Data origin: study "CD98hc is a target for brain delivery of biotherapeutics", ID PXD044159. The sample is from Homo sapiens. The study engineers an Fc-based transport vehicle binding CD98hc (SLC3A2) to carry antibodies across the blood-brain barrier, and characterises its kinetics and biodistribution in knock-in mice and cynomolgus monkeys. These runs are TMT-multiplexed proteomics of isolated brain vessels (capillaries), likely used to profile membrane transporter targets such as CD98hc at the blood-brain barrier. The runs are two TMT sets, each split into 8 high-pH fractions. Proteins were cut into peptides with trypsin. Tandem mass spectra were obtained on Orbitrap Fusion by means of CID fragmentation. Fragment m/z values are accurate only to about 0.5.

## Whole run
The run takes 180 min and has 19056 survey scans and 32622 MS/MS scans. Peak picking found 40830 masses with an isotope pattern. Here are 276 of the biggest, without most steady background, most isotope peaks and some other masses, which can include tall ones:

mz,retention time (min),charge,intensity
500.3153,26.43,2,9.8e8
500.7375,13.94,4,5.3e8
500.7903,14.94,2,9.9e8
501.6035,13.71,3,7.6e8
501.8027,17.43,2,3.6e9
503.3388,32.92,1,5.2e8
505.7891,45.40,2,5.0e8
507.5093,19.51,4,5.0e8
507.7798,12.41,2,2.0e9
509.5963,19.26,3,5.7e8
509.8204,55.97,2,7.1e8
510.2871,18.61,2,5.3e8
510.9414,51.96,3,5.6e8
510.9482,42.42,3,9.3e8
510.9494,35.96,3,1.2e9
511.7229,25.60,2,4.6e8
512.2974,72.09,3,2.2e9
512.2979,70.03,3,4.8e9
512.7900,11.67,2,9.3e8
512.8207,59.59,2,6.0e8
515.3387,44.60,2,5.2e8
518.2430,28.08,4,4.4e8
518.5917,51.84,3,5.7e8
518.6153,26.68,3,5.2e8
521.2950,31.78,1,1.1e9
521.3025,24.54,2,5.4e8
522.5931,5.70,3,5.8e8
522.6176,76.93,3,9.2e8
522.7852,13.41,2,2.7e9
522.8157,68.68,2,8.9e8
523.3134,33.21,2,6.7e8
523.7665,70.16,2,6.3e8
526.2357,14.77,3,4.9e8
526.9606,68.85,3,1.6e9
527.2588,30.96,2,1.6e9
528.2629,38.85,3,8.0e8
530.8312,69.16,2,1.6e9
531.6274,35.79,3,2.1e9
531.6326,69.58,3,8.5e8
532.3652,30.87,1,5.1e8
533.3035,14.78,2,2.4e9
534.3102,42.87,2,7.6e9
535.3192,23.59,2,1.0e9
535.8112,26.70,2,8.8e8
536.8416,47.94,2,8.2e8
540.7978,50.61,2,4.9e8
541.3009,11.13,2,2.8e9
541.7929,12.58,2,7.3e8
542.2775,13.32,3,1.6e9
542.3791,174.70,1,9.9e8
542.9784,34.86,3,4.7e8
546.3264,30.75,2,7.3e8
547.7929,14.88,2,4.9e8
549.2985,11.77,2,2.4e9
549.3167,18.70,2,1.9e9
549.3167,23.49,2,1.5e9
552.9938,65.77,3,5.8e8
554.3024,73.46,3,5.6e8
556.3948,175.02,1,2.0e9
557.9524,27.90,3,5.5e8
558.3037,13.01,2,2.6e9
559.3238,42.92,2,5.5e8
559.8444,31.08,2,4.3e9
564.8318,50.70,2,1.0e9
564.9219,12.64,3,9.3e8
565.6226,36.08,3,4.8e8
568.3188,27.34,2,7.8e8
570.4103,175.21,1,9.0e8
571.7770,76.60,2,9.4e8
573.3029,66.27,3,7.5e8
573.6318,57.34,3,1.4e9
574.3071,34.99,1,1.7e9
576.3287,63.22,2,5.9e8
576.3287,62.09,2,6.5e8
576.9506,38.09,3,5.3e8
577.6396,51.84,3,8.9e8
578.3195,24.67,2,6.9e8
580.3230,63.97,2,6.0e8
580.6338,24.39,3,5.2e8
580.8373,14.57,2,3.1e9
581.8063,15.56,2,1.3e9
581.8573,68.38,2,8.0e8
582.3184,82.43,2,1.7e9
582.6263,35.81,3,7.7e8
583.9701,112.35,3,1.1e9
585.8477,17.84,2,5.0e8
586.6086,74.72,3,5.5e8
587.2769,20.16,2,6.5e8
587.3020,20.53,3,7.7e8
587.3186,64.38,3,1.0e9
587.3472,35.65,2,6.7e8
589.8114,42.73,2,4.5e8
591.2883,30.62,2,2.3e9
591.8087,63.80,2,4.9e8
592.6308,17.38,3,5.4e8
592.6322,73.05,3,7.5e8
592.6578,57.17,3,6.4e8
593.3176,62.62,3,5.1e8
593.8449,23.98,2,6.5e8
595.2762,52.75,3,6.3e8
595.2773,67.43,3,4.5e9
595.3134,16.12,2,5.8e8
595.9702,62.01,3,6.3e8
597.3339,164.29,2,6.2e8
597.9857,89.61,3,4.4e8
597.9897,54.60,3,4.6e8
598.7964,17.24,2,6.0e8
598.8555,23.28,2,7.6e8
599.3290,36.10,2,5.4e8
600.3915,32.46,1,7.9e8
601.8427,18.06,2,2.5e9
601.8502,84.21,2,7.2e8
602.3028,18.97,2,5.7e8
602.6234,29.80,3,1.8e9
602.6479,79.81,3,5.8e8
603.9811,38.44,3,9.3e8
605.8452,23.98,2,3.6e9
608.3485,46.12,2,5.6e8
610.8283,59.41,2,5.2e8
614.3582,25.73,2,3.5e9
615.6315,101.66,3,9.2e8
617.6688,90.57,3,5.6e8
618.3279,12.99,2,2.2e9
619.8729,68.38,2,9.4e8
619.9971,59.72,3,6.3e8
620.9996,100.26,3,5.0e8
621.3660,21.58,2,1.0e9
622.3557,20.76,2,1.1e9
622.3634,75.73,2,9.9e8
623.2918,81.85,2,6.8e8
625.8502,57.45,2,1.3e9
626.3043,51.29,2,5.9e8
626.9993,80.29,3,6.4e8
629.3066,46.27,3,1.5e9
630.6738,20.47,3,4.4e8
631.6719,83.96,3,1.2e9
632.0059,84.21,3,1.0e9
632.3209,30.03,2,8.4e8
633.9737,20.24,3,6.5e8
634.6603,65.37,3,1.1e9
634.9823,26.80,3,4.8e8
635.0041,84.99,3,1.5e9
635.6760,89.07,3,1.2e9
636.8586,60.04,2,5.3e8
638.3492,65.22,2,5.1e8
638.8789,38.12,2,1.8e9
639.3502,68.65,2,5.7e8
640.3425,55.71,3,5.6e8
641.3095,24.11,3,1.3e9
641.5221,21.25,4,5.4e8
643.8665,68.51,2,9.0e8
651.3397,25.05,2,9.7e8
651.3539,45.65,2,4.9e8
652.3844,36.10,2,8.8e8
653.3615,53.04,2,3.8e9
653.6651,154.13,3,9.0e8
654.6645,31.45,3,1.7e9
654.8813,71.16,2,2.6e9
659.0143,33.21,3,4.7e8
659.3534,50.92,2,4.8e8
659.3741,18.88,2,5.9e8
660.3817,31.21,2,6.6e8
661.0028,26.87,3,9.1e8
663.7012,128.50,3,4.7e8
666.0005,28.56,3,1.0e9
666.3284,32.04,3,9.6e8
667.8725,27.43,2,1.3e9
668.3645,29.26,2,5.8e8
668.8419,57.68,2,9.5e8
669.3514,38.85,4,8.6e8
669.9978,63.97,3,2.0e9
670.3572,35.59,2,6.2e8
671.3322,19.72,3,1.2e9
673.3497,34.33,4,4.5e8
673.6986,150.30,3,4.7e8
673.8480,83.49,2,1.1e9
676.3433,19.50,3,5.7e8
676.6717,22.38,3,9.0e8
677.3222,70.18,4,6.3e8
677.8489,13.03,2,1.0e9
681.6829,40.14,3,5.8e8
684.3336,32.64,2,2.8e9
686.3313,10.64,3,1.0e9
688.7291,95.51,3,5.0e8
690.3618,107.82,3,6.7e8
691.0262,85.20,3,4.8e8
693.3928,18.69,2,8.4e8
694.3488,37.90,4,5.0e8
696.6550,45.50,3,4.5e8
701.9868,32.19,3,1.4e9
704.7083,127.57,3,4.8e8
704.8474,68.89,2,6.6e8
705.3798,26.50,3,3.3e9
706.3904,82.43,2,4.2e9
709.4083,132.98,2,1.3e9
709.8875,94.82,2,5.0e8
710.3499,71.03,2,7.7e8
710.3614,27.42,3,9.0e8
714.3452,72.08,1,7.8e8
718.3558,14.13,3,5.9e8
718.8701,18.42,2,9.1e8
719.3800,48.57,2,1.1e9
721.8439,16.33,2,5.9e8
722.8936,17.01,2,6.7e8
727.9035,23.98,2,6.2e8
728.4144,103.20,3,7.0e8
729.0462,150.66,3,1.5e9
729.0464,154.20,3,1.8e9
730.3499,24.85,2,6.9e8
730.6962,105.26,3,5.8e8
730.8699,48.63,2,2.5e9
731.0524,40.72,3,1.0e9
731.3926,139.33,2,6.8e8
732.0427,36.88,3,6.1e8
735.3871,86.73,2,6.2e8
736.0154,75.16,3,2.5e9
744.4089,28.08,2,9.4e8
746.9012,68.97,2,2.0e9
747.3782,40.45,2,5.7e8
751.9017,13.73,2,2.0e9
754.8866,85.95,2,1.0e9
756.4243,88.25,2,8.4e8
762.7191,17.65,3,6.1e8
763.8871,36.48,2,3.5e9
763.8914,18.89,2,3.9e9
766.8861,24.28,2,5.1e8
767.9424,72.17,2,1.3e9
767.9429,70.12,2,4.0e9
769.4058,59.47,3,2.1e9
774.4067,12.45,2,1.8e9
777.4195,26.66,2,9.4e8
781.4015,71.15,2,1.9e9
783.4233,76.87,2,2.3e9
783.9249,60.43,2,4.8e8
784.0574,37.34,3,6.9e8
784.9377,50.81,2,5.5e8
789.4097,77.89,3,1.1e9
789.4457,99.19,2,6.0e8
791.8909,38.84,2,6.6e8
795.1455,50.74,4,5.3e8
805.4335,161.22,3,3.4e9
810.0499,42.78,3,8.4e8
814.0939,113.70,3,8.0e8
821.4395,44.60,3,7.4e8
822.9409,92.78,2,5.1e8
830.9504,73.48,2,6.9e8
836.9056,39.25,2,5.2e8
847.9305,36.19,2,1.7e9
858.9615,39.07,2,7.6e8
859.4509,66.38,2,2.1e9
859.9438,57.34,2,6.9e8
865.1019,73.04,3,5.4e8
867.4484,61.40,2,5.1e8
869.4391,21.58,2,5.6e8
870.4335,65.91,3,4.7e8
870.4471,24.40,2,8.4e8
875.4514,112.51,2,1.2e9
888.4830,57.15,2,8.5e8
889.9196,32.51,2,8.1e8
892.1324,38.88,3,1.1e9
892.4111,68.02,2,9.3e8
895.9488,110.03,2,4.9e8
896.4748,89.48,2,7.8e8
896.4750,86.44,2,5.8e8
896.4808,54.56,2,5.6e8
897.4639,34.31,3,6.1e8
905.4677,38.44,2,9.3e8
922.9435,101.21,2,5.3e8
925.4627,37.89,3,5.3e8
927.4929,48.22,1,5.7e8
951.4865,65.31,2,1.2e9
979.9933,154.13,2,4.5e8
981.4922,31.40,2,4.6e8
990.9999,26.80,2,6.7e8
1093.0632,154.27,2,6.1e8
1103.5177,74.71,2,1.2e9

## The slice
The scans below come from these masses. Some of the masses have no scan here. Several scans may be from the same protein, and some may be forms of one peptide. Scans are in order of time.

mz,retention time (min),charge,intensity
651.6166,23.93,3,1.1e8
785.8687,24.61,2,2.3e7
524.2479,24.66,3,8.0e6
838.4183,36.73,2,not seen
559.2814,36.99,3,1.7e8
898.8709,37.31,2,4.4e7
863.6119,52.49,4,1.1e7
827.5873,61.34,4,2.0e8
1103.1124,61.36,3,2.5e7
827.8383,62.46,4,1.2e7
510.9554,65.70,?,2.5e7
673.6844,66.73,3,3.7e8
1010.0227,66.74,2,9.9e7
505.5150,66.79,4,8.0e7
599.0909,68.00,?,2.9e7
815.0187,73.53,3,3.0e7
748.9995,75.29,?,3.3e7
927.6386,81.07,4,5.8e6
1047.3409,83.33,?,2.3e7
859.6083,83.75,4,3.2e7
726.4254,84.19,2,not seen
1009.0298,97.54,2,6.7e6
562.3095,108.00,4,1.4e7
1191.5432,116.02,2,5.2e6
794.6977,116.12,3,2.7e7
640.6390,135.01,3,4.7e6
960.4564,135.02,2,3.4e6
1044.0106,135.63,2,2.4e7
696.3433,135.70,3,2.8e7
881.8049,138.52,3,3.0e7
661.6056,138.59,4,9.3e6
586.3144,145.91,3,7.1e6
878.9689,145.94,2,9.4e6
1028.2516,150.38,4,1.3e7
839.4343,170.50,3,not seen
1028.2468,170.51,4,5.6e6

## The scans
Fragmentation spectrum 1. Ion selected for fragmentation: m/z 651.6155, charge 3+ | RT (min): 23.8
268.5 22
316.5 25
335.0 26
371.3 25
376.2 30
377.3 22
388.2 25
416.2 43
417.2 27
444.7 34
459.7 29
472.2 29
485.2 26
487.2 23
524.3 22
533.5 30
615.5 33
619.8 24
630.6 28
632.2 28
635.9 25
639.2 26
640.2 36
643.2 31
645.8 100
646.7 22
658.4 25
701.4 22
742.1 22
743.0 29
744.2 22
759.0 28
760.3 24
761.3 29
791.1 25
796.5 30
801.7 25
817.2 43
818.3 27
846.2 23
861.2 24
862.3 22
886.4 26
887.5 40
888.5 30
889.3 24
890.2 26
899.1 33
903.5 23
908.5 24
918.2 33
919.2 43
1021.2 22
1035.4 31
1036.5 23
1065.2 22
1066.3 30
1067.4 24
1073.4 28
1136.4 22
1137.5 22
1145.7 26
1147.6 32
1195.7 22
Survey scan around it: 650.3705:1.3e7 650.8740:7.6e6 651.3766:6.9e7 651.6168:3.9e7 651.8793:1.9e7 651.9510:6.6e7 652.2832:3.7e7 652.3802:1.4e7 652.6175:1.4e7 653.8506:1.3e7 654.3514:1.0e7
Possible peptides:
  (+229.16)-GPTC(+57.02)NEFTGQC(+57.02)HC(+57.02)R	very high
From: Laminin subunit beta-2 (LAMB2, P55268)
Explained peaks: 316.5 y4++; 335.0 y2+; 459.7 y7++; 472.2 y3+; 485.2 b3+; 533.5 y8++; 632.2 y4+; 645.8 precursor-H2O+++; 760.3 y5+; 817.2 y6+; 818.3 y6+ 13C; 890.2 b13++; 918.2 y7+; 1035.4 b7+; 1036.5 b7+ 13C; 1065.2 y8+; 1136.4 b8+

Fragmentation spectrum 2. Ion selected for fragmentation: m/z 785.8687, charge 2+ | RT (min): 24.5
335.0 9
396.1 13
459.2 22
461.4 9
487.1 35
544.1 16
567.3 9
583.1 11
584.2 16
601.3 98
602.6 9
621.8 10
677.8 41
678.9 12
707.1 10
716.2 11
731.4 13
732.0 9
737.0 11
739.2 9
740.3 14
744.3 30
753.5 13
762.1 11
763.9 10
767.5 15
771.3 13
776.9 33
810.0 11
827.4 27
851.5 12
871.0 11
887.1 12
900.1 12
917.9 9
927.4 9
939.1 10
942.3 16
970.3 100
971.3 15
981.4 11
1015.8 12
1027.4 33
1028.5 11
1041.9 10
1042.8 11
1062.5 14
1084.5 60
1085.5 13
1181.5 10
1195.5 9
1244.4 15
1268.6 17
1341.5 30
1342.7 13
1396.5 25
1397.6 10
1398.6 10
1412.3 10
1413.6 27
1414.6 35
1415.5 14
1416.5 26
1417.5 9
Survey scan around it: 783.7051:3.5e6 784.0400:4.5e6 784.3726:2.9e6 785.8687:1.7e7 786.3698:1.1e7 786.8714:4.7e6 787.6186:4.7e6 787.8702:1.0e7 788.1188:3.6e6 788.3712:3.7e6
Possible peptides:
  (+229.16)-PC(+57.02)PC(+57.02)PEGPGSQR	very high
From: Laminin subunit beta-2 (LAMB2, P55268)
Explained peaks: 459.2 a2+; 487.1 b2+; 544.1 y5+; 584.2 b3+; 601.3 y6+; 716.2 a4+; 744.3 b4+; 776.9 precursor-H2O++; 827.4 y8+; 942.3 a6+; 970.3 b6+; 971.3 b6+ 13C; 1027.4 b7+; 1028.5 b7+ 13C; 1084.5 y10+; 1085.5 y10+ 13C; 1181.5 b9+; 1244.4 y11+; 1268.6 b10+; 1396.5 b11+; 1397.6 b11+ 13C

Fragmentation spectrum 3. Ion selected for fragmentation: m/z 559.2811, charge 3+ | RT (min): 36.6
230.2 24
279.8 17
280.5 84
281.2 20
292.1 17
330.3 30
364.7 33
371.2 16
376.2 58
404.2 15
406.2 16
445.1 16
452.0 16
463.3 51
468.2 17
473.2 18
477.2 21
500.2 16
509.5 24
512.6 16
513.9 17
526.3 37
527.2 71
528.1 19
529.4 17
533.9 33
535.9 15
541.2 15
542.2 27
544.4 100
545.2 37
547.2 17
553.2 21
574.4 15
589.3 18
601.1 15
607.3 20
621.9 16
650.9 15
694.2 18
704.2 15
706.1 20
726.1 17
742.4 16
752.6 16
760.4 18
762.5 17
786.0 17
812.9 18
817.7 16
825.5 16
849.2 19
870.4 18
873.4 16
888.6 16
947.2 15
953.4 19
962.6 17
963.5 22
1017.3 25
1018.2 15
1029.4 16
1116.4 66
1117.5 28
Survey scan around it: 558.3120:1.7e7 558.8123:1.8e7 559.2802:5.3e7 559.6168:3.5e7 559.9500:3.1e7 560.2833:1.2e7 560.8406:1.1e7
Possible peptides:
  YQC(+57.02)HEEGLVPSK(+229.16)	very high
From: Laminin subunit beta-2 (LAMB2, P55268)
Explained peaks: 280.5 y3++; 292.1 b2+; 330.3 y4++; 376.2 y1+; 452.0 b3+; 463.3 y2+; 509.5 b8++; 544.4 y8++; 589.3 b4+; 607.3 b10++; 650.9 b11++; 1017.3 b8+; 1018.2 b8+ 13C; 1116.4 b9+; 1117.5 b9+ 13C

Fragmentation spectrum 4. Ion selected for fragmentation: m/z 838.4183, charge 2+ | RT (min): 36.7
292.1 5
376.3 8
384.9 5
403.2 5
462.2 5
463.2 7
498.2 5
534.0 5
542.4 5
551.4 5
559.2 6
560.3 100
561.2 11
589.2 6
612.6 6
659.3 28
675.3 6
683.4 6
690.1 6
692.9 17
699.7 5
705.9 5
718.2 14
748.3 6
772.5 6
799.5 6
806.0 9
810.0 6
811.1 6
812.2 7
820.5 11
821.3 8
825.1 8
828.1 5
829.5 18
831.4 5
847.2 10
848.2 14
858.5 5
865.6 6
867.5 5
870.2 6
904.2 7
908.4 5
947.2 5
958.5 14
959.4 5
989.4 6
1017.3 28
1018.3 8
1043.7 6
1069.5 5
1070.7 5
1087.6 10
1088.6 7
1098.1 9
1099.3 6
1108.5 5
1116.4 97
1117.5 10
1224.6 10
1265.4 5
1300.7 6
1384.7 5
The same neutral mass as scan 3, at another charge and at about the same time. Recurring here: that scan's b2+, b4+, b8+, b9+, y1+ and y2+.
Possible peptides:
  YQC(+57.02)HEEGLVPSK(+229.16)	very high
From: Laminin subunit beta-2 (LAMB2, P55268)
Explained peaks: 292.1 b2+; 376.3 y1+; 463.2 y2+; 560.3 y3+; 561.2 y3+ 13C; 589.2 b4+; 659.3 y4+; 692.9 y10++; 718.2 b5+; 772.5 y5+; 847.2 b6+; 904.2 b7+; 958.5 y7+; 959.4 y7+ 13C; 989.4 a8+; 1017.3 b8+; 1018.3 b8+ 13C; 1069.5 y8-H2O+; 1087.6 y8+; 1088.6 y8+ 13C; 1116.4 b9+; 1117.5 b9+ 13C; 1224.6 y9+; 1384.7 y10+

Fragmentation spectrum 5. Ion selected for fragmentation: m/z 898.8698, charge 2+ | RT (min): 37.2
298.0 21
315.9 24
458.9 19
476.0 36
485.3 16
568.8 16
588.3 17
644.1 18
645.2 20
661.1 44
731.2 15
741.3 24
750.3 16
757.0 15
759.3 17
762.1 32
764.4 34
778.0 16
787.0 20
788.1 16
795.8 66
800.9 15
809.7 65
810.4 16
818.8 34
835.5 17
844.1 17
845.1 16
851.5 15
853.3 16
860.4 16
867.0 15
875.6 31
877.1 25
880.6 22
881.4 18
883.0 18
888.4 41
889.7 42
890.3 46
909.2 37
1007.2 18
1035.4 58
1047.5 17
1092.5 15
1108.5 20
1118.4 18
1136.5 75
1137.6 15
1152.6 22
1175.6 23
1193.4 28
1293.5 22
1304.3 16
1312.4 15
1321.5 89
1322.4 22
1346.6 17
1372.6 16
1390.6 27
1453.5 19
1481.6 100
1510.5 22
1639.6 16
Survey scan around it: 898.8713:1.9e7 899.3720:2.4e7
Compared with scan 1, the neutral mass is about 156.10 Da lighter. Recurring here: scan 1's b3+, b7+ and b8+. Shifted by that mass: scan 1's y3+ to 315.9 (y2+ here), y4+ to 476.0 (y3+ here), y6+ to 661.1 (y5+ here), y7+ to 762.1 (y6+ here), y8+ to 909.2 (y7+ here).
Possible peptides:
  (+229.16)-GPTC(+57.02)NEFTGQC(+57.02)HC(+57.02)	very high
From: Laminin subunit beta-2 (LAMB2, P55268)
Explained peaks: 298.0 y2-H2O+; 315.9 y2+; 476.0 y3+; 485.3 b3+; 644.1 y5-NH3+; 645.2 b4+; 661.1 y5+; 731.2 a5+; 741.3 b5-H2O+; 759.3 b5+; 762.1 y6+; 809.7 b12++; 888.4 b6+; 889.7 precursor-H2O++; 909.2 y7+; 1035.4 b7+; 1118.4 b8-H2O+; 1136.5 b8+; 1137.6 b8+ 13C; 1152.6 y9+; 1193.4 b9+; 1293.5 a10+; 1312.4 y10+; 1321.5 b10+; 1322.4 b10+ 13C; 1481.6 b11+; 1510.5 y12+

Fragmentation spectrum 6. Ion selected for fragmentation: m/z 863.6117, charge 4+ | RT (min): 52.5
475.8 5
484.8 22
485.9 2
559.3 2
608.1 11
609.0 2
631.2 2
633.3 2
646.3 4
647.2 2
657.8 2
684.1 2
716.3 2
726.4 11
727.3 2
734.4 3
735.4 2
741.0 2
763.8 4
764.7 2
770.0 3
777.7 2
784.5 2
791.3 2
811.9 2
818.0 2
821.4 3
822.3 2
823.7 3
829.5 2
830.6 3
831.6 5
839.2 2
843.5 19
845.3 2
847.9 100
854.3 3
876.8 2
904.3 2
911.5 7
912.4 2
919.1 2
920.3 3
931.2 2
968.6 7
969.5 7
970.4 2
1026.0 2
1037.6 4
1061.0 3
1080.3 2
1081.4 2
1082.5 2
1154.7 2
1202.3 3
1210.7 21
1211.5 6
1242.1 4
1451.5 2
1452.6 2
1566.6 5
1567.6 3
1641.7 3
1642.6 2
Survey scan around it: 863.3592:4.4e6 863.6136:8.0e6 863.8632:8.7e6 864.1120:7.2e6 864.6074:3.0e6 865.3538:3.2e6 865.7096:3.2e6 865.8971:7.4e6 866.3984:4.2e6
Possible peptides:
  (+229.16)-C(+57.02)QLC(+57.02)EC(+57.02)SGNIDPM(+15.99)DPDAC(+57.02)DPHTGQC(+57.02)LR	high
From: Laminin subunit beta-2 (LAMB2, P55268)
Explained peaks: 484.8 y8++; 631.2 b3+; 633.3 y5+; 657.8 y11++; 716.3 y6-H2O+; 726.4 b10++; 734.4 y6+; 735.4 y6+ 13C; 763.8 y13++; 791.3 b4+; 821.4 y14++; 920.3 b5+; 968.6 y8+; 1080.3 b6+; 1451.5 b10+; 1452.6 b10+ 13C; 1566.6 b11+; 1567.6 b11+ 13C; 1641.7 y14+; 1642.6 y14+ 13C

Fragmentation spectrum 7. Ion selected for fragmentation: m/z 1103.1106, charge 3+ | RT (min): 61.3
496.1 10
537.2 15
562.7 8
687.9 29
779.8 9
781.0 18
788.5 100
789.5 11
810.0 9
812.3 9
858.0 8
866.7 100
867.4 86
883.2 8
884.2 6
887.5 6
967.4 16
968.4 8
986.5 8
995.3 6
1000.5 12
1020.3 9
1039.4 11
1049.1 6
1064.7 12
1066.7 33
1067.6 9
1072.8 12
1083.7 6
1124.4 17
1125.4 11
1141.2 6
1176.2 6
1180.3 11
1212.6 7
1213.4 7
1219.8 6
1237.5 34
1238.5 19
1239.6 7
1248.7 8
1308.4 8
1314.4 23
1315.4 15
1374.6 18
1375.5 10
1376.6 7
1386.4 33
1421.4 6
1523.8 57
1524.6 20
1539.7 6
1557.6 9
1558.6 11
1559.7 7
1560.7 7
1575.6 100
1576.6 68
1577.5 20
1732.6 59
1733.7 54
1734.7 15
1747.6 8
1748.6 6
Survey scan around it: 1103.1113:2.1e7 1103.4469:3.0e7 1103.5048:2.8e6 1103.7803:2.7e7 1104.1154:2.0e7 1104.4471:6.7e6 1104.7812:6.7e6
Possible peptides:
  (+229.16)-TC(+57.02)SEC(+57.02)QELHWGDPGLQC(+57.02)HAC(+57.02)DC(+57.02)DSR	very high
From: Laminin subunit beta-2 (LAMB2, P55268)
Explained peaks: 537.2 y4+; 562.7 b7++; 687.9 b9++; 779.8 y13-NH3++ or y13-H2O++; 781.0 b10++; 788.5 y13++; 812.3 y6+; 858.0 b12-H2O++; 866.7 b12++; 883.2 y7+; 967.4 y16++ or a6+; 995.3 b6+; 1000.5 b15++; 1020.3 y8+; 1064.7 b16++; 1124.4 b7+; 1125.4 b7+ 13C; 1180.3 y9+; 1237.5 b8+; 1238.5 b8+ 13C; 1248.7 b19++; 1308.4 y10+; 1374.6 b9+; 1375.5 b9+ 13C; 1386.4 b21++; 1421.4 y11+; 1523.8 b23++; 1575.6 y13+; 1576.6 y13+ 13C; 1732.6 b12+; 1733.7 b12+ 13C; 1747.6 y15+; 1748.6 y15+ 13C

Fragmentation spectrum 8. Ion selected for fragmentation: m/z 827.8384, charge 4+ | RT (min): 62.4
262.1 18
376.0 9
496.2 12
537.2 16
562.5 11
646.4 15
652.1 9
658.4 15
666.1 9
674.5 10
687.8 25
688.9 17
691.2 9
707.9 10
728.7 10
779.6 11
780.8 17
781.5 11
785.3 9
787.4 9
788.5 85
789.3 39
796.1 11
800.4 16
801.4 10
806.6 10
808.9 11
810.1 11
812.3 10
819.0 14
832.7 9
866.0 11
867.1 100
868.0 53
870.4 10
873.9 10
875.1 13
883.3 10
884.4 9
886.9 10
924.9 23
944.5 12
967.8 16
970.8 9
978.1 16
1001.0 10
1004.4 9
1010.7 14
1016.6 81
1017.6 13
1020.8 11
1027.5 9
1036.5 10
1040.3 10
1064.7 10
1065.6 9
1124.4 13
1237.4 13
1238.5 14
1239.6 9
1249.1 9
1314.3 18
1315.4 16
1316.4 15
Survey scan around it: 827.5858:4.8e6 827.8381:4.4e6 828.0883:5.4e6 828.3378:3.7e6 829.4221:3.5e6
Possible peptides:
  (+229.16)-TC(+57.02)SEC(+57.02)QELHWGDPGLQC(+57.02)HAC(+57.02)DC(+57.02)DSR isolated at M+1	moderate
  (+229.16)-TC(+57.02)SEC(+57.02)QELHWGDPGLQ(+0.98)C(+57.02)HAC(+57.02)DC(+57.02)DSR	very low
From: Laminin subunit beta-2 (LAMB2, P55268), if the peptide is right
Explained peaks (best match): 262.1 y2+; 537.2 y4+; 652.1 y5+; 687.8 b9++; 780.8 b10++; 788.5 y13++; 812.3 y6+; 867.1 b12++; 883.3 y7+; 1064.7 b16++; 1124.4 b7+; 1237.4 b8+

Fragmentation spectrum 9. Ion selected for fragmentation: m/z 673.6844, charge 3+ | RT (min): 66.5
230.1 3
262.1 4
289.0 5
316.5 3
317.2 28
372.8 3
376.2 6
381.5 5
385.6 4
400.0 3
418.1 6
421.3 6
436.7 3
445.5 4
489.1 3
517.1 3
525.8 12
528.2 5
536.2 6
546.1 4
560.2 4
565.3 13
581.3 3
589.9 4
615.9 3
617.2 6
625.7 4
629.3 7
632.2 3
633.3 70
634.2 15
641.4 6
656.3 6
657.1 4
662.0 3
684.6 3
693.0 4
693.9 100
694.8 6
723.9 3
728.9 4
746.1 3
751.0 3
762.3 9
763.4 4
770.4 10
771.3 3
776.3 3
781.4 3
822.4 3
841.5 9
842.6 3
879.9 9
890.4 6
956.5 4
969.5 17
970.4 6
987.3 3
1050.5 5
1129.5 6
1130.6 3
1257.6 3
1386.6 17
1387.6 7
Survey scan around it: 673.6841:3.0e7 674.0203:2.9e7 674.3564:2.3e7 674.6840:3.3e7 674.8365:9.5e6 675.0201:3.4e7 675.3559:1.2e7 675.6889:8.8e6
Possible peptides:
  (+229.16)-VAQLEAQC(+57.02)QEPC(+57.02)K(+229.16)	very high
From: Fibrinogen gamma chain (FGG, P02679)
Explained peaks: 317.2 y3++; 376.2 y1+; 421.3 b6++; 525.8 y6++; 528.2 b3+; 536.2 y2+; 565.3 b8++; 589.9 y7++; 629.3 b9++; 633.3 y3+; 634.2 y3+ 13C; 641.4 b4+; 693.9 b10++; 762.3 y4+; 763.4 y4+ 13C; 770.4 b5+; 771.3 b5+ 13C; 822.4 b12++; 841.5 b6+; 842.6 b6+ 13C; 890.4 y5+; 969.5 b7+; 970.4 b7+ 13C; 1050.5 y6+; 1129.5 b8+; 1130.6 b8+ 13C; 1257.6 b9+; 1386.6 b10+; 1387.6 b10+ 13C

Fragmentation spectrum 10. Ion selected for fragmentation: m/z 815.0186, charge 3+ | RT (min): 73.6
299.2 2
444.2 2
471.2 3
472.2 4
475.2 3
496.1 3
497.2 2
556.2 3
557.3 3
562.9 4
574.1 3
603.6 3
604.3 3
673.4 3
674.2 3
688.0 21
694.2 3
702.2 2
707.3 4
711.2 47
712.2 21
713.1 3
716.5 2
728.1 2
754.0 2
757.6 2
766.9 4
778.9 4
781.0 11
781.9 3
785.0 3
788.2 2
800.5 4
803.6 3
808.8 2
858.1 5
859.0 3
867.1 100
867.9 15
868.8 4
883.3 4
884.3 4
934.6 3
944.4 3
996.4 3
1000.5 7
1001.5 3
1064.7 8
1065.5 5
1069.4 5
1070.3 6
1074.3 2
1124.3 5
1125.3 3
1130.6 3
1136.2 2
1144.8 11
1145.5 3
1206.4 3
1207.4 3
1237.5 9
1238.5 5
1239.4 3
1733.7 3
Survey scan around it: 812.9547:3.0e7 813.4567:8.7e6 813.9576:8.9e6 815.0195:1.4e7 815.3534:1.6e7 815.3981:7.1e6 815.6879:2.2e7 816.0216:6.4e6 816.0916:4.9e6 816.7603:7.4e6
Against scan 7, this peptide measures about 864.28 Da lighter. Shared peaks include that scan's b7+, b8+, b9++, b10++, b12++, b15++ and b16++. Shifted by that mass: scan 7's y10+ to 444.2 (y3+ here), y13+ to 711.2 (y6+ here), y15+ to 883.3 (y8+ here).
Possible peptides:
  (+229.16)-TC(+57.02)SEC(+57.02)QELHWGDPGLQC(+57.02)H	very high
From: Laminin subunit beta-2 (LAMB2, P55268)
Explained peaks: 444.2 y3+; 688.0 b9++; 694.2 y6-NH3+; 707.3 b4+; 711.2 y6+; 712.2 y6+ 13C; 781.0 b10++; 867.1 b12++; 883.3 y8+; 1000.5 b15++; 1064.7 b16++; 1069.4 y9+; 1124.3 b7+; 1125.3 b7+ 13C; 1144.8 b17++; 1206.4 y10+; 1237.5 b8+; 1238.5 b8+ 13C

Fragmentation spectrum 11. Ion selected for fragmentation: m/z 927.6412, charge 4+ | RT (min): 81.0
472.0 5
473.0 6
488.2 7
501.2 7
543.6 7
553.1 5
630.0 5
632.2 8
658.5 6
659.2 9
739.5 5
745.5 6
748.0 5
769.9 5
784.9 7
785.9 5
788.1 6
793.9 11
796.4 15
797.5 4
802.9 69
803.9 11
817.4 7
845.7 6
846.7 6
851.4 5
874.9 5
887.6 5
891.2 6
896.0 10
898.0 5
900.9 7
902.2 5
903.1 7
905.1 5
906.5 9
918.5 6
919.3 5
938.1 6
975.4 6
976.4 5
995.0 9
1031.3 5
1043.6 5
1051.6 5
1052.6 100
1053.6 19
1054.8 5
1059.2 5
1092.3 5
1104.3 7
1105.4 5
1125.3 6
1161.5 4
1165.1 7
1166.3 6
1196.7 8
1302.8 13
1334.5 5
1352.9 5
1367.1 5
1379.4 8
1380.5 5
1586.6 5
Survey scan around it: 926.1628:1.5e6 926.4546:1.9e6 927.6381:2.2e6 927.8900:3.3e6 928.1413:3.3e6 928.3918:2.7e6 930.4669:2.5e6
Possible peptides:
  (+229.16)-DLLGC(+57.02)RPC(+57.02)DC(+57.02)DVGGALDPQC(+57.02)DEGTGQC(+57.02)HC(+57.02)R	very high
From: Laminin subunit beta-2 (LAMB2, P55268)
Explained peaks: 632.2 y4+; 659.2 b9++; 793.9 y13-H2O++; 796.4 b11++; 802.9 y13++; 817.4 y6+; 975.4 y8+; 976.4 y8+ 13C; 995.0 b16++; 1052.6 b17++; 1104.3 y9+; 1105.4 y9+ 13C; 1165.1 b19++; 1196.7 y21++; 1302.8 b21++; 1367.1 b22++; 1379.4 y11+; 1380.5 y11+ 13C; 1586.6 y13-H2O+

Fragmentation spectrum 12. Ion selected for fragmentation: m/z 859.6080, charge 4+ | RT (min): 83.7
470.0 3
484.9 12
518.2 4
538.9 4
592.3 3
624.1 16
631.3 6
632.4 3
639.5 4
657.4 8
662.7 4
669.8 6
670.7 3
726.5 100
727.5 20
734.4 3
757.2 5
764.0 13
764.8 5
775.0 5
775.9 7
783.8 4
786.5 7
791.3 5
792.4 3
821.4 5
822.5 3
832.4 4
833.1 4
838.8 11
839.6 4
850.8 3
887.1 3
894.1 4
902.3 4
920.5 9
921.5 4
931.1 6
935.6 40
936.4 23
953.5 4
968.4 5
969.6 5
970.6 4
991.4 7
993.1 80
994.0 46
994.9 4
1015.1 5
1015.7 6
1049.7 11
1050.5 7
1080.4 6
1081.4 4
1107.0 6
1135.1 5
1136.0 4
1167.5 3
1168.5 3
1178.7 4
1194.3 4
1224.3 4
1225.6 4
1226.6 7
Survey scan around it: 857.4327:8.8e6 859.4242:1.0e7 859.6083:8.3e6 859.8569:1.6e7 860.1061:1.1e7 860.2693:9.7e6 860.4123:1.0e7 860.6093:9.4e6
Against scan 6, this peptide measures about 16.01 Da lighter. The peaks in common include that scan's b5+, b6+, b10++, y6+, y8+, y8++, y13++ and y14++.
Possible peptides:
  (+229.16)-C(+57.02)QLC(+57.02)EC(+57.02)SGNIDPMDPDAC(+57.02)DPHTGQC(+57.02)LR	very high
From: Laminin subunit beta-2 (LAMB2, P55268)
Explained peaks: 484.9 y8++; 518.2 b2+; 624.1 y16+++; 631.3 b3+; 632.4 b3+ 13C; 726.5 b10++; 734.4 y6+; 764.0 y13++; 791.3 b4+; 792.4 b4+ 13C; 821.4 y14++; 920.5 b5+; 921.5 b5+ 13C; 935.6 y16++; 968.4 y8+; 993.1 y17++; 1049.7 y18++; 1080.4 b6+; 1081.4 b6+ 13C; 1135.1 y20++; 1167.5 b7+

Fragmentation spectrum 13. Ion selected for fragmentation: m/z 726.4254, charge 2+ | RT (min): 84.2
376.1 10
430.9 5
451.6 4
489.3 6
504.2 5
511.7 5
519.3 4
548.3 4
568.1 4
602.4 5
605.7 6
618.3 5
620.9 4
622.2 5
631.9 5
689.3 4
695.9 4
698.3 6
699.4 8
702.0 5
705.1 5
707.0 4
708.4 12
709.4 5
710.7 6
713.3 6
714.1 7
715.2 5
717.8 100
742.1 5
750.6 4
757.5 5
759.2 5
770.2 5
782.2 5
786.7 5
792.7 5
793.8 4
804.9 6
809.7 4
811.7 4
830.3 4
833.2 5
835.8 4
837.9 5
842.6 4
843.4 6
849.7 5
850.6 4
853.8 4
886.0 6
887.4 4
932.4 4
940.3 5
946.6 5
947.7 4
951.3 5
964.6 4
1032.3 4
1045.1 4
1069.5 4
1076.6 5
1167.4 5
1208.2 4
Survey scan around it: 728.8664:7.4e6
Possible peptides:
  QLDQHLDLLK(+229.16)	very high
From: Laminin subunit beta-2 (LAMB2, P55268)
Explained peaks: 376.1 y1+; 489.3 y2+; 602.4 y3+; 622.2 b5+; 699.4 y4-H2O+; 717.8 precursor-H2O++; 833.2 b7-NH3+; 1076.6 b9+

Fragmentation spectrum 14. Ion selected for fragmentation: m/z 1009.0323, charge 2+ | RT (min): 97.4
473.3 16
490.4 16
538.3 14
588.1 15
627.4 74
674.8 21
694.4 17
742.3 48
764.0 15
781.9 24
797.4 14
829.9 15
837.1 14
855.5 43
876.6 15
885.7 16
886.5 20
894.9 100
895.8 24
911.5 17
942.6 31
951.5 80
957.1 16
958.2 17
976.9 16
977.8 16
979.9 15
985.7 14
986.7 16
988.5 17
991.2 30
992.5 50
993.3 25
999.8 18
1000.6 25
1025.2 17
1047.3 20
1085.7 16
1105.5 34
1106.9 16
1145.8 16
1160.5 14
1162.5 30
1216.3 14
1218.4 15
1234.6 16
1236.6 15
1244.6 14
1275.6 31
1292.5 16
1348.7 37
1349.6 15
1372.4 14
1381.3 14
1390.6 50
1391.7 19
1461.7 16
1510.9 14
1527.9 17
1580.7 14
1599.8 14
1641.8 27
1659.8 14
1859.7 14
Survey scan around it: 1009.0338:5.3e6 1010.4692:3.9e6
Possible peptides:
  DLPETLNELHLDHNK(+229.16)	very high
From: Biglycan (BGN, P21810)
Explained peaks: 473.3 y2-NH3+; 490.4 y2+; 538.3 b5-H2O+; 627.4 y3+; 674.8 y9++; 742.3 y4+; 781.9 y11++; 855.5 y5+; 894.9 y13++; 942.6 y14-H2O++; 951.5 y14++; 992.5 y6+; 993.3 y6+ 13C; 999.8 precursor-H2O++; 1105.5 y7+; 1162.5 b10+; 1234.6 y8+; 1275.6 b11+; 1348.7 y9+; 1349.6 y9+ 13C; 1390.6 b12+; 1391.7 b12+ 13C; 1461.7 y10+; 1641.8 b14+

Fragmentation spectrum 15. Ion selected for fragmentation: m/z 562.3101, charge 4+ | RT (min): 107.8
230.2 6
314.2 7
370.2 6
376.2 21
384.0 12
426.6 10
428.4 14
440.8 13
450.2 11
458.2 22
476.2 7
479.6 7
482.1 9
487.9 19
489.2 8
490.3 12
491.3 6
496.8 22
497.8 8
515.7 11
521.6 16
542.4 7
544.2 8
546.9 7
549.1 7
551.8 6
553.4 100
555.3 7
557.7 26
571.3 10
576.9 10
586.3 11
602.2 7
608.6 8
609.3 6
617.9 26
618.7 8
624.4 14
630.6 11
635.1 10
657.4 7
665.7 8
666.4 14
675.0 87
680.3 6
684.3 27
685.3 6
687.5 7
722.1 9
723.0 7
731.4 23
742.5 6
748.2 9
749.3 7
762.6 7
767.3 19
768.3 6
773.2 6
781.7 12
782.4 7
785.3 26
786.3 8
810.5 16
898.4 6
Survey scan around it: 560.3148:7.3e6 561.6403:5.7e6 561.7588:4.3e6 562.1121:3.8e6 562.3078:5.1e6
Against scan 14, the neutral mass is about 229.16 Da heavier. The peaks in common include that scan's y2+, y4+, y9++ and y11++.
Possible peptides:
  (+229.16)-DLPETLNELHLDHNK(+229.16)	very high
From: Biglycan (BGN, P21810)
Explained peaks: 314.2 y3++; 376.2 y1+; 428.4 y5++; 458.2 b2+; 490.3 y2+; 496.8 y6++; 553.4 y7++; 555.3 b3+; 557.7 precursor-H2O++++; 571.3 b8++; 617.9 y8++; 675.0 y9++; 684.3 b4+; 685.3 b4+ 13C; 731.4 y10++; 742.5 y4+; 767.3 b5-H2O+; 768.3 b5-H2O+ 13C; 781.7 y11++; 785.3 b5+; 786.3 b5+ 13C; 810.5 b12++; 898.4 b6+

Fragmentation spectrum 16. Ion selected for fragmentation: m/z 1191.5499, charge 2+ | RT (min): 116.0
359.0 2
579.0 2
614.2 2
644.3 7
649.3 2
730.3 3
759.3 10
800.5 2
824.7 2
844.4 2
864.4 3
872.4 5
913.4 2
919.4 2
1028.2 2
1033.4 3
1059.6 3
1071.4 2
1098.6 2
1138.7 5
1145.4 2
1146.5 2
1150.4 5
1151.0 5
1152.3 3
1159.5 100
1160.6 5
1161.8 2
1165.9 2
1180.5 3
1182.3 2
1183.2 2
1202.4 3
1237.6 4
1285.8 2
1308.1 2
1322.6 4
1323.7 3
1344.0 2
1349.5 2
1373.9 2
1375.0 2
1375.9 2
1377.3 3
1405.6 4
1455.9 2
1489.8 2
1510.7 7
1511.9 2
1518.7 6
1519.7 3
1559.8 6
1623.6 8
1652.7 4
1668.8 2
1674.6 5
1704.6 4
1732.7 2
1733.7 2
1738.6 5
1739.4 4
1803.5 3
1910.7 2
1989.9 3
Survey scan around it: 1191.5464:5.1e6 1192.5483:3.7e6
Possible peptides:
  (+229.16)-ELGDDC(+57.02)NFGPALGEVGEAM(+15.99)R	very high
From: Endophilin-A1 (SH3GL2, Q99962)
Explained peaks: 644.3 b4+; 759.3 b5+; 864.4 y8+; 919.4 b6+; 1033.4 b7+; 1145.4 y11+; 1180.5 b8+; 1237.6 b9+; 1349.5 y13+; 1405.6 b11+; 1518.7 b12+; 1519.7 b12+ 13C; 1623.6 y15+; 1704.6 b14+; 1910.7 y18+; 1989.9 b17+

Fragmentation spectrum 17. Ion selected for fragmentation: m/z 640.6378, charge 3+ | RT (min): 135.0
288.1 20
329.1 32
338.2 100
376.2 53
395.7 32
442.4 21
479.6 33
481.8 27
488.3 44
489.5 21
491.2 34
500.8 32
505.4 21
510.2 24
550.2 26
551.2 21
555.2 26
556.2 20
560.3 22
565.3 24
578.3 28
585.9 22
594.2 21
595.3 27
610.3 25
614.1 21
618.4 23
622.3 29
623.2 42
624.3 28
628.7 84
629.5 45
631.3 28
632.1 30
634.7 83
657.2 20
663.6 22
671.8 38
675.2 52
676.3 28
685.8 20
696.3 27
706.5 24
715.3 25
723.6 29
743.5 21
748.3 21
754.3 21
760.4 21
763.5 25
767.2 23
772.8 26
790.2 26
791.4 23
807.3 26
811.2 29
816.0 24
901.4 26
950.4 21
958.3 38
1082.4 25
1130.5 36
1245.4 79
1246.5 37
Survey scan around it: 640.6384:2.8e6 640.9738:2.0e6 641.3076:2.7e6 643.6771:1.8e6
Possible peptides:
  (+229.16)-FDGFDFGDDPSDK(+229.16)	very high
From: Fibrinogen gamma chain (FGG, P02679)
Explained peaks: 338.2 y4++; 376.2 y1+; 395.7 y5++; 479.6 b6++; 481.8 y7++; 491.2 y2+; 555.2 y8++; 578.3 y3+; 623.2 b9++; 634.7 precursor-H2O+++; 657.2 y4-H2O+; 671.8 b10++; 675.2 y4+; 676.3 y4+ 13C; 696.3 b4+; 715.3 b11++ or y11++; 772.8 b12++ or y12++; 790.2 y5+; 811.2 b5+; 958.3 b6+; 1130.5 b8+; 1245.4 b9+; 1246.5 b9+ 13C

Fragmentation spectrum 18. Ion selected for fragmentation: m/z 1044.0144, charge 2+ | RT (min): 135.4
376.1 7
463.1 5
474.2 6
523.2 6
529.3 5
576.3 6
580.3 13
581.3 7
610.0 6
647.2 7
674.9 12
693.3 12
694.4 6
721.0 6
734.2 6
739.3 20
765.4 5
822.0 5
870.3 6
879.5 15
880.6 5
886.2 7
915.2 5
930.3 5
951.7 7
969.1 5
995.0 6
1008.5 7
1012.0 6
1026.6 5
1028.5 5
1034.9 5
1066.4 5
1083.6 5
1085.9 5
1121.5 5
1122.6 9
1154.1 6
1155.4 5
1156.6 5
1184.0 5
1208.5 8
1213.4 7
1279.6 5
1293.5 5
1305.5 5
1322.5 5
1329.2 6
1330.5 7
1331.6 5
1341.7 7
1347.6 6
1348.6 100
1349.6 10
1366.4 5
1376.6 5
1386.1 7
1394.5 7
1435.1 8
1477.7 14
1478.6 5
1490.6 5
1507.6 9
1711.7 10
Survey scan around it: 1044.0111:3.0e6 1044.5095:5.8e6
Possible peptides:
  ALYDFEPENEGELGFK(+229.16)	very high
From: Endophilin-A1 (SH3GL2, Q99962)
Explained peaks: 376.1 y1+; 463.1 b4+; 523.2 y2+; 580.3 y3+; 674.9 y10++; 693.3 y4+; 694.4 y4+ 13C; 739.3 b6+ or y11++; 870.3 y13++; 879.5 y6+; 880.6 y6+ 13C; 1008.5 y7+; 1034.9 precursor-H2O++; 1122.6 y8+; 1208.5 b10+; 1348.6 y10+; 1349.6 y10+ 13C; 1376.6 b12-H2O+; 1394.5 b12+; 1477.7 y11+; 1478.6 y11+ 13C; 1490.6 b13-NH3+; 1507.6 b13+; 1711.7 b15+

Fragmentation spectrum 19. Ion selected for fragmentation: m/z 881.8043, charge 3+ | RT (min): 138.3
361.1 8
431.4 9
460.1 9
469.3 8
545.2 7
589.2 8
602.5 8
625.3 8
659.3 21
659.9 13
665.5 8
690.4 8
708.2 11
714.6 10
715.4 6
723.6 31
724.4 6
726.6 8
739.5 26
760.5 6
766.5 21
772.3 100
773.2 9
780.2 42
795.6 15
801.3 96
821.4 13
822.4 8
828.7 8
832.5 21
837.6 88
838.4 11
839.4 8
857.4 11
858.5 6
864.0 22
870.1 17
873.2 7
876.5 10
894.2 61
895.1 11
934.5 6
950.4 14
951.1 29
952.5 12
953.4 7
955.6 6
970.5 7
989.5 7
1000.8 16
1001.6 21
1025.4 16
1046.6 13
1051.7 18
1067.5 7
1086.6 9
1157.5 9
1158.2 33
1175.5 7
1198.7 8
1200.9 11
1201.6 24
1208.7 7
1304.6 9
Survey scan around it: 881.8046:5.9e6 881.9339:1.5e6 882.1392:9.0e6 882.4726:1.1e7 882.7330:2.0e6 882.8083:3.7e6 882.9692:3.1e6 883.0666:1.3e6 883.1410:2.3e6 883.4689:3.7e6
Possible peptides:
  EISPDTTLLDLQNNDISELRK(+229.16)	very high
From: Biglycan (BGN, P21810)
Explained peaks: 431.4 y5++; 602.5 y8++; 625.3 b6-H2O+; 659.3 y9++; 723.6 y10++; 772.3 y18+++; 780.2 y11++; 801.3 y19+++; 837.6 y12++; 857.4 b8+; 858.5 b8+ 13C; 894.2 y13++; 950.4 y14++; 952.5 b9-H2O+; 953.4 b9-H2O+ 13C; 970.5 b9+; 1051.7 y16++; 1067.5 b10-H2O+; 1157.5 y18++; 1198.7 b11+; 1201.6 y19++

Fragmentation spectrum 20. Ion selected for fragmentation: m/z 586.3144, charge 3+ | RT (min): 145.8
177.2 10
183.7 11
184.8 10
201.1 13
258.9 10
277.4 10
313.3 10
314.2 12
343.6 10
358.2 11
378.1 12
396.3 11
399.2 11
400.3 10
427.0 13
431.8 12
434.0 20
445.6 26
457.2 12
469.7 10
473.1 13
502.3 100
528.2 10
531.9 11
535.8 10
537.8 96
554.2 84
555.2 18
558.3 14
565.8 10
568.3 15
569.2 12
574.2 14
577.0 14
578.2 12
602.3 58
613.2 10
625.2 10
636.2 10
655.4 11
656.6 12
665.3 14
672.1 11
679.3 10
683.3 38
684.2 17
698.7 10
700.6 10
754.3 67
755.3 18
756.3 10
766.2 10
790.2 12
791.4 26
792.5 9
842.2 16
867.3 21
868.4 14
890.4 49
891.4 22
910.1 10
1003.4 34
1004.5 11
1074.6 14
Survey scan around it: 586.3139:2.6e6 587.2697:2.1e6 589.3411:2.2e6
Possible peptides:
  (+229.16)-LGFEDVIAEPVTTH	very high
From: Caveolin-2 (CAV2, P51636)
Explained peaks: 358.2 y3+; 457.2 y4+; 502.3 b7++; 537.8 b8++; 554.2 y5+; 555.2 y5+ 13C; 602.3 b9++; 665.3 y6-H2O+; 679.3 y12++; 683.3 y6+; 684.2 y6+ 13C; 700.6 b11++; 754.3 y7+; 755.3 y7+ 13C; 791.4 b5+; 792.5 b5+ 13C; 867.3 y8+; 868.4 y8+ 13C; 890.4 b6+; 891.4 b6+ 13C; 1003.4 b7+; 1004.5 b7+ 13C; 1074.6 b8+

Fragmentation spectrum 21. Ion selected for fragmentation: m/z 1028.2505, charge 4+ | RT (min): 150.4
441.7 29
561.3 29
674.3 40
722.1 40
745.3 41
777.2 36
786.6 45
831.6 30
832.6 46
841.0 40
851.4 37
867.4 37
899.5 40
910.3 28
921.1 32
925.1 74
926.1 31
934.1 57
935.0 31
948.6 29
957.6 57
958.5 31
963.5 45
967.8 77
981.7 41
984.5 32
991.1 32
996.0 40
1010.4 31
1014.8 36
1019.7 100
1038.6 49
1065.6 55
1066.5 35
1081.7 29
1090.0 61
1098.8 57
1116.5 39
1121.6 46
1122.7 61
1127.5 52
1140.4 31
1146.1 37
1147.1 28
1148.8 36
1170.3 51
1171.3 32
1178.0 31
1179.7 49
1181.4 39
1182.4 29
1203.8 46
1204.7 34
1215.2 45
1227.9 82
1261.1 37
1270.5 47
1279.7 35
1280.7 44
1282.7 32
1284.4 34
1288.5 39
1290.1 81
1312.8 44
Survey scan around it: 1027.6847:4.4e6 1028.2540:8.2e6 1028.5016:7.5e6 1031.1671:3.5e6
Possible peptides:
  (+229.16)-EIGEATEHLTQLEADLTDVQDENFNANHALSGLER isolated at M+1	moderate
  (+229.16)-EIGEATEHLTQ(+0.98)LEADLTDVQDENFNANHALSGLER	very low
From: Laminin subunit beta-2 (LAMB2, P55268), if the peptide is right
Explained peaks (best match): 441.7 y8++; 561.3 y5+; 674.3 y6+; 745.3 y7+; 934.1 b15++ or y25+++; 948.6 y17-H2O++; 957.6 y17++; 1014.8 y18++; 1065.6 y19++; 1098.8 b18++; 1179.7 y21++; 1181.4 y11+; 1182.4 y11+ 13C; 1215.2 y22++; 1279.7 y23++

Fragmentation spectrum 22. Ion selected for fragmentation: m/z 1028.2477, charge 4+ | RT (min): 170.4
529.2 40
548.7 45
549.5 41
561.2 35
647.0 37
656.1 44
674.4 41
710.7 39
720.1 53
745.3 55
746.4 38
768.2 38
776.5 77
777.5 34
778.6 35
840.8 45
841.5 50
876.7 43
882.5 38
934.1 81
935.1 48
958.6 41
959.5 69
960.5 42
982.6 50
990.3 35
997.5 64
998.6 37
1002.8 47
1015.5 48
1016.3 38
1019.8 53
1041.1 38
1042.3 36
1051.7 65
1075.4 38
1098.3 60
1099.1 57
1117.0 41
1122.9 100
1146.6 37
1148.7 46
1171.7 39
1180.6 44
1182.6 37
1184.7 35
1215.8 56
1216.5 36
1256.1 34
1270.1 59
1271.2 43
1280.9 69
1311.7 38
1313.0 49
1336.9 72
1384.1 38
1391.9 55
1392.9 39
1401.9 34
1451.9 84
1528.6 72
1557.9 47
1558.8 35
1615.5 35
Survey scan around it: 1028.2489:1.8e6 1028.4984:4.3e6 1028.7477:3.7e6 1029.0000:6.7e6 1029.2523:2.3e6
Possible peptides:
  (+229.16)-EIGEATEHLTQLEADLTDVQDENFNAN(+0.98)HALSGLER	moderate
  (+229.16)-EIGEATEHLTQLEADLTDVQ(+0.98)DENFNANHALSGLER	very low
  (+229.16)-EIGEATEHLTQLEADLTDVQDENFN(+0.98)ANHALSGLER	very low
From: Laminin subunit beta-2 (LAMB2, P55268)
Explained peaks (best match): 529.2 b3+; 561.2 y5+; 674.4 y6+; 720.1 b11++; 745.3 y7+; 776.5 b12++; 876.7 b14++; 882.5 y8+; 934.1 b15++ or y25+++; 959.5 b7+; 960.5 b7+ 13C; 997.5 y9+; 998.6 y9+ 13C; 1015.5 y18++; 1041.1 b17++; 1122.9 y20++ or b28+++; 1182.6 y11+; 1215.8 y22++; 1336.9 y24++

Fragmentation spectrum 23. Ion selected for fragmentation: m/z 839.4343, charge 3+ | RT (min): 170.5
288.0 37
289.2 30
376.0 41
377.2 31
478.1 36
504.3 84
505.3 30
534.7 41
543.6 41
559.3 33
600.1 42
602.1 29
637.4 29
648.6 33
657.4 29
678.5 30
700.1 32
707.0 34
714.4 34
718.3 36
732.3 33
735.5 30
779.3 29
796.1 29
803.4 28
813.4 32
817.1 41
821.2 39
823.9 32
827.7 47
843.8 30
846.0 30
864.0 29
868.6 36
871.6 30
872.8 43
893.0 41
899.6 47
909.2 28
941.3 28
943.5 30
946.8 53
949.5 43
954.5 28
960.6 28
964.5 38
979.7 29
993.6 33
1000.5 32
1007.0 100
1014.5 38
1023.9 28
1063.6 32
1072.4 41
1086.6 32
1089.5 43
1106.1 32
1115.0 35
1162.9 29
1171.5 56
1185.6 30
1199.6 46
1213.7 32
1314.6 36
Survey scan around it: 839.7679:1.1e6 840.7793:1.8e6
Possible peptides:
  (+229.16)-EISPDTTLLDLQ(+0.98)NNDISELR	high
  (+229.16)-EISPDTTLLDLQNN(+0.98)DISELR	very low
  (+229.16)-EISPDTTLLDLQN(+0.98)NDISELR	very low
From: Biglycan (BGN, P21810)
Explained peaks (best match): 288.0 y2+; 504.3 y4+; 505.3 y4+ 13C; 559.3 b3+; 602.1 y10++; 714.4 b11++; 732.3 y6+; 779.3 b12++; 893.0 b14++; 979.7 y17++; 1007.0 b16++; 1086.6 b8+; 1089.5 y9+; 1106.1 b18-H2O++; 1115.0 b18++; 1171.5 b19++; 1199.6 b9+; 1314.6 b10+

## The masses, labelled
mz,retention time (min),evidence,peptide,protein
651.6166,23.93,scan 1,(+229.16)-GPTC(+57.02)NEFTGQC(+57.02)HC(+57.02)R,LAMB2
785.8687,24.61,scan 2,(+229.16)-PC(+57.02)PC(+57.02)PEGPGSQR,LAMB2
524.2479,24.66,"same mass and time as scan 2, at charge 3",(+229.16)-PC(+57.02)PC(+57.02)PEGPGSQR,LAMB2
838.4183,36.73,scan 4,YQC(+57.02)HEEGLVPSK(+229.16),LAMB2
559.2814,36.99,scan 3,YQC(+57.02)HEEGLVPSK(+229.16),LAMB2
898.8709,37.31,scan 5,(+229.16)-GPTC(+57.02)NEFTGQC(+57.02)HC(+57.02),LAMB2
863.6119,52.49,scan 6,(+229.16)-C(+57.02)QLC(+57.02)EC(+57.02)SGNIDPM(+15.99)DPDAC(+57.02)DPHTGQC(+57.02)LR,LAMB2
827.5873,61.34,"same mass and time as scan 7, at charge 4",(+229.16)-TC(+57.02)SEC(+57.02)QELHWGDPGLQC(+57.02)HAC(+57.02)DC(+57.02)DSR,LAMB2
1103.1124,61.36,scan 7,(+229.16)-TC(+57.02)SEC(+57.02)QELHWGDPGLQC(+57.02)HAC(+57.02)DC(+57.02)DSR,LAMB2
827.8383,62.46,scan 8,(+229.16)-TC(+57.02)SEC(+57.02)QELHWGDPGLQC(+57.02)HAC(+57.02)DC(+57.02)DSR isolated at M+1 (uncertain),"LAMB2, if the peptide is right"
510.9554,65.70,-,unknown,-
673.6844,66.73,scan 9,(+229.16)-VAQLEAQC(+57.02)QEPC(+57.02)K(+229.16),FGG
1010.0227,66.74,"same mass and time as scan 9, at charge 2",(+229.16)-VAQLEAQC(+57.02)QEPC(+57.02)K(+229.16),FGG
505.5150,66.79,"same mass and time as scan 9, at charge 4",(+229.16)-VAQLEAQC(+57.02)QEPC(+57.02)K(+229.16),FGG
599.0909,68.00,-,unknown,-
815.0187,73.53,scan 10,(+229.16)-TC(+57.02)SEC(+57.02)QELHWGDPGLQC(+57.02)H,LAMB2
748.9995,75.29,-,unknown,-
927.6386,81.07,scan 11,(+229.16)-DLLGC(+57.02)RPC(+57.02)DC(+57.02)DVGGALDPQC(+57.02)DEGTGQC(+57.02)HC(+57.02)R,LAMB2
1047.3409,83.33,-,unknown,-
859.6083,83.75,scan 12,(+229.16)-C(+57.02)QLC(+57.02)EC(+57.02)SGNIDPMDPDAC(+57.02)DPHTGQC(+57.02)LR,LAMB2
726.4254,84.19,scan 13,QLDQHLDLLK(+229.16),LAMB2
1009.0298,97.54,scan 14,DLPETLNELHLDHNK(+229.16),BGN
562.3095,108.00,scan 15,(+229.16)-DLPETLNELHLDHNK(+229.16),BGN
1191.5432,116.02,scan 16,(+229.16)-ELGDDC(+57.02)NFGPALGEVGEAM(+15.99)R,SH3GL2
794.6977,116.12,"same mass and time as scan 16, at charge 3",(+229.16)-ELGDDC(+57.02)NFGPALGEVGEAM(+15.99)R,SH3GL2
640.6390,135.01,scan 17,(+229.16)-FDGFDFGDDPSDK(+229.16),FGG
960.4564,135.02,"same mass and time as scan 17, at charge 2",(+229.16)-FDGFDFGDDPSDK(+229.16),FGG
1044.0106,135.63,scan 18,ALYDFEPENEGELGFK(+229.16),SH3GL2
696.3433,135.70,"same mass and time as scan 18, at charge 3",ALYDFEPENEGELGFK(+229.16),SH3GL2
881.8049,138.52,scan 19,EISPDTTLLDLQNNDISELRK(+229.16),BGN
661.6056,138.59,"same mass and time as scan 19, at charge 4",EISPDTTLLDLQNNDISELRK(+229.16),BGN
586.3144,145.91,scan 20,(+229.16)-LGFEDVIAEPVTTH,CAV2
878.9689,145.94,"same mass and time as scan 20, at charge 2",(+229.16)-LGFEDVIAEPVTTH,CAV2
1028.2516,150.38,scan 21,(+229.16)-EIGEATEHLTQLEADLTDVQDENFNANHALSGLER isolated at M+1 (uncertain),"LAMB2, if the peptide is right"
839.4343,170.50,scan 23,(+229.16)-EISPDTTLLDLQ(+0.98)NNDISELR (site uncertain),BGN
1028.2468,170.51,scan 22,(+229.16)-EIGEATEHLTQLEADLTDVQDENFNAN(+0.98)HALSGLER (site uncertain),LAMB2

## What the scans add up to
- Scans 1, 2, 3, 4, 5, 6, 7, 10, 11, 12, 13 and 22: 10 peptides of Laminin subunit beta-2 (LAMB2, P55268). These scans cover residues 515-544, 747-758, 926-937, 983-1009, 1104-1117, 1124-1148, 1268-1302 and 1313-1322 of its 1798 residues. Scans 8 and 21 may belong here too.
- Scans 9 and 17: 2 peptides of Fibrinogen gamma chain (FGG, P02679). These scans cover residues 154-166 and 316-328 of its 453 residues.
- Scans 14, 15, 19 and 23: 3 peptides of Biglycan (BGN, P21810). These scans cover residues 87-107 and 226-240 of its 368 residues.
- Scans 16 and 18: 2 peptides of Endophilin-A1 (SH3GL2, Q99962). These scans cover residues 103-122 and 297-312 of its 352 residues.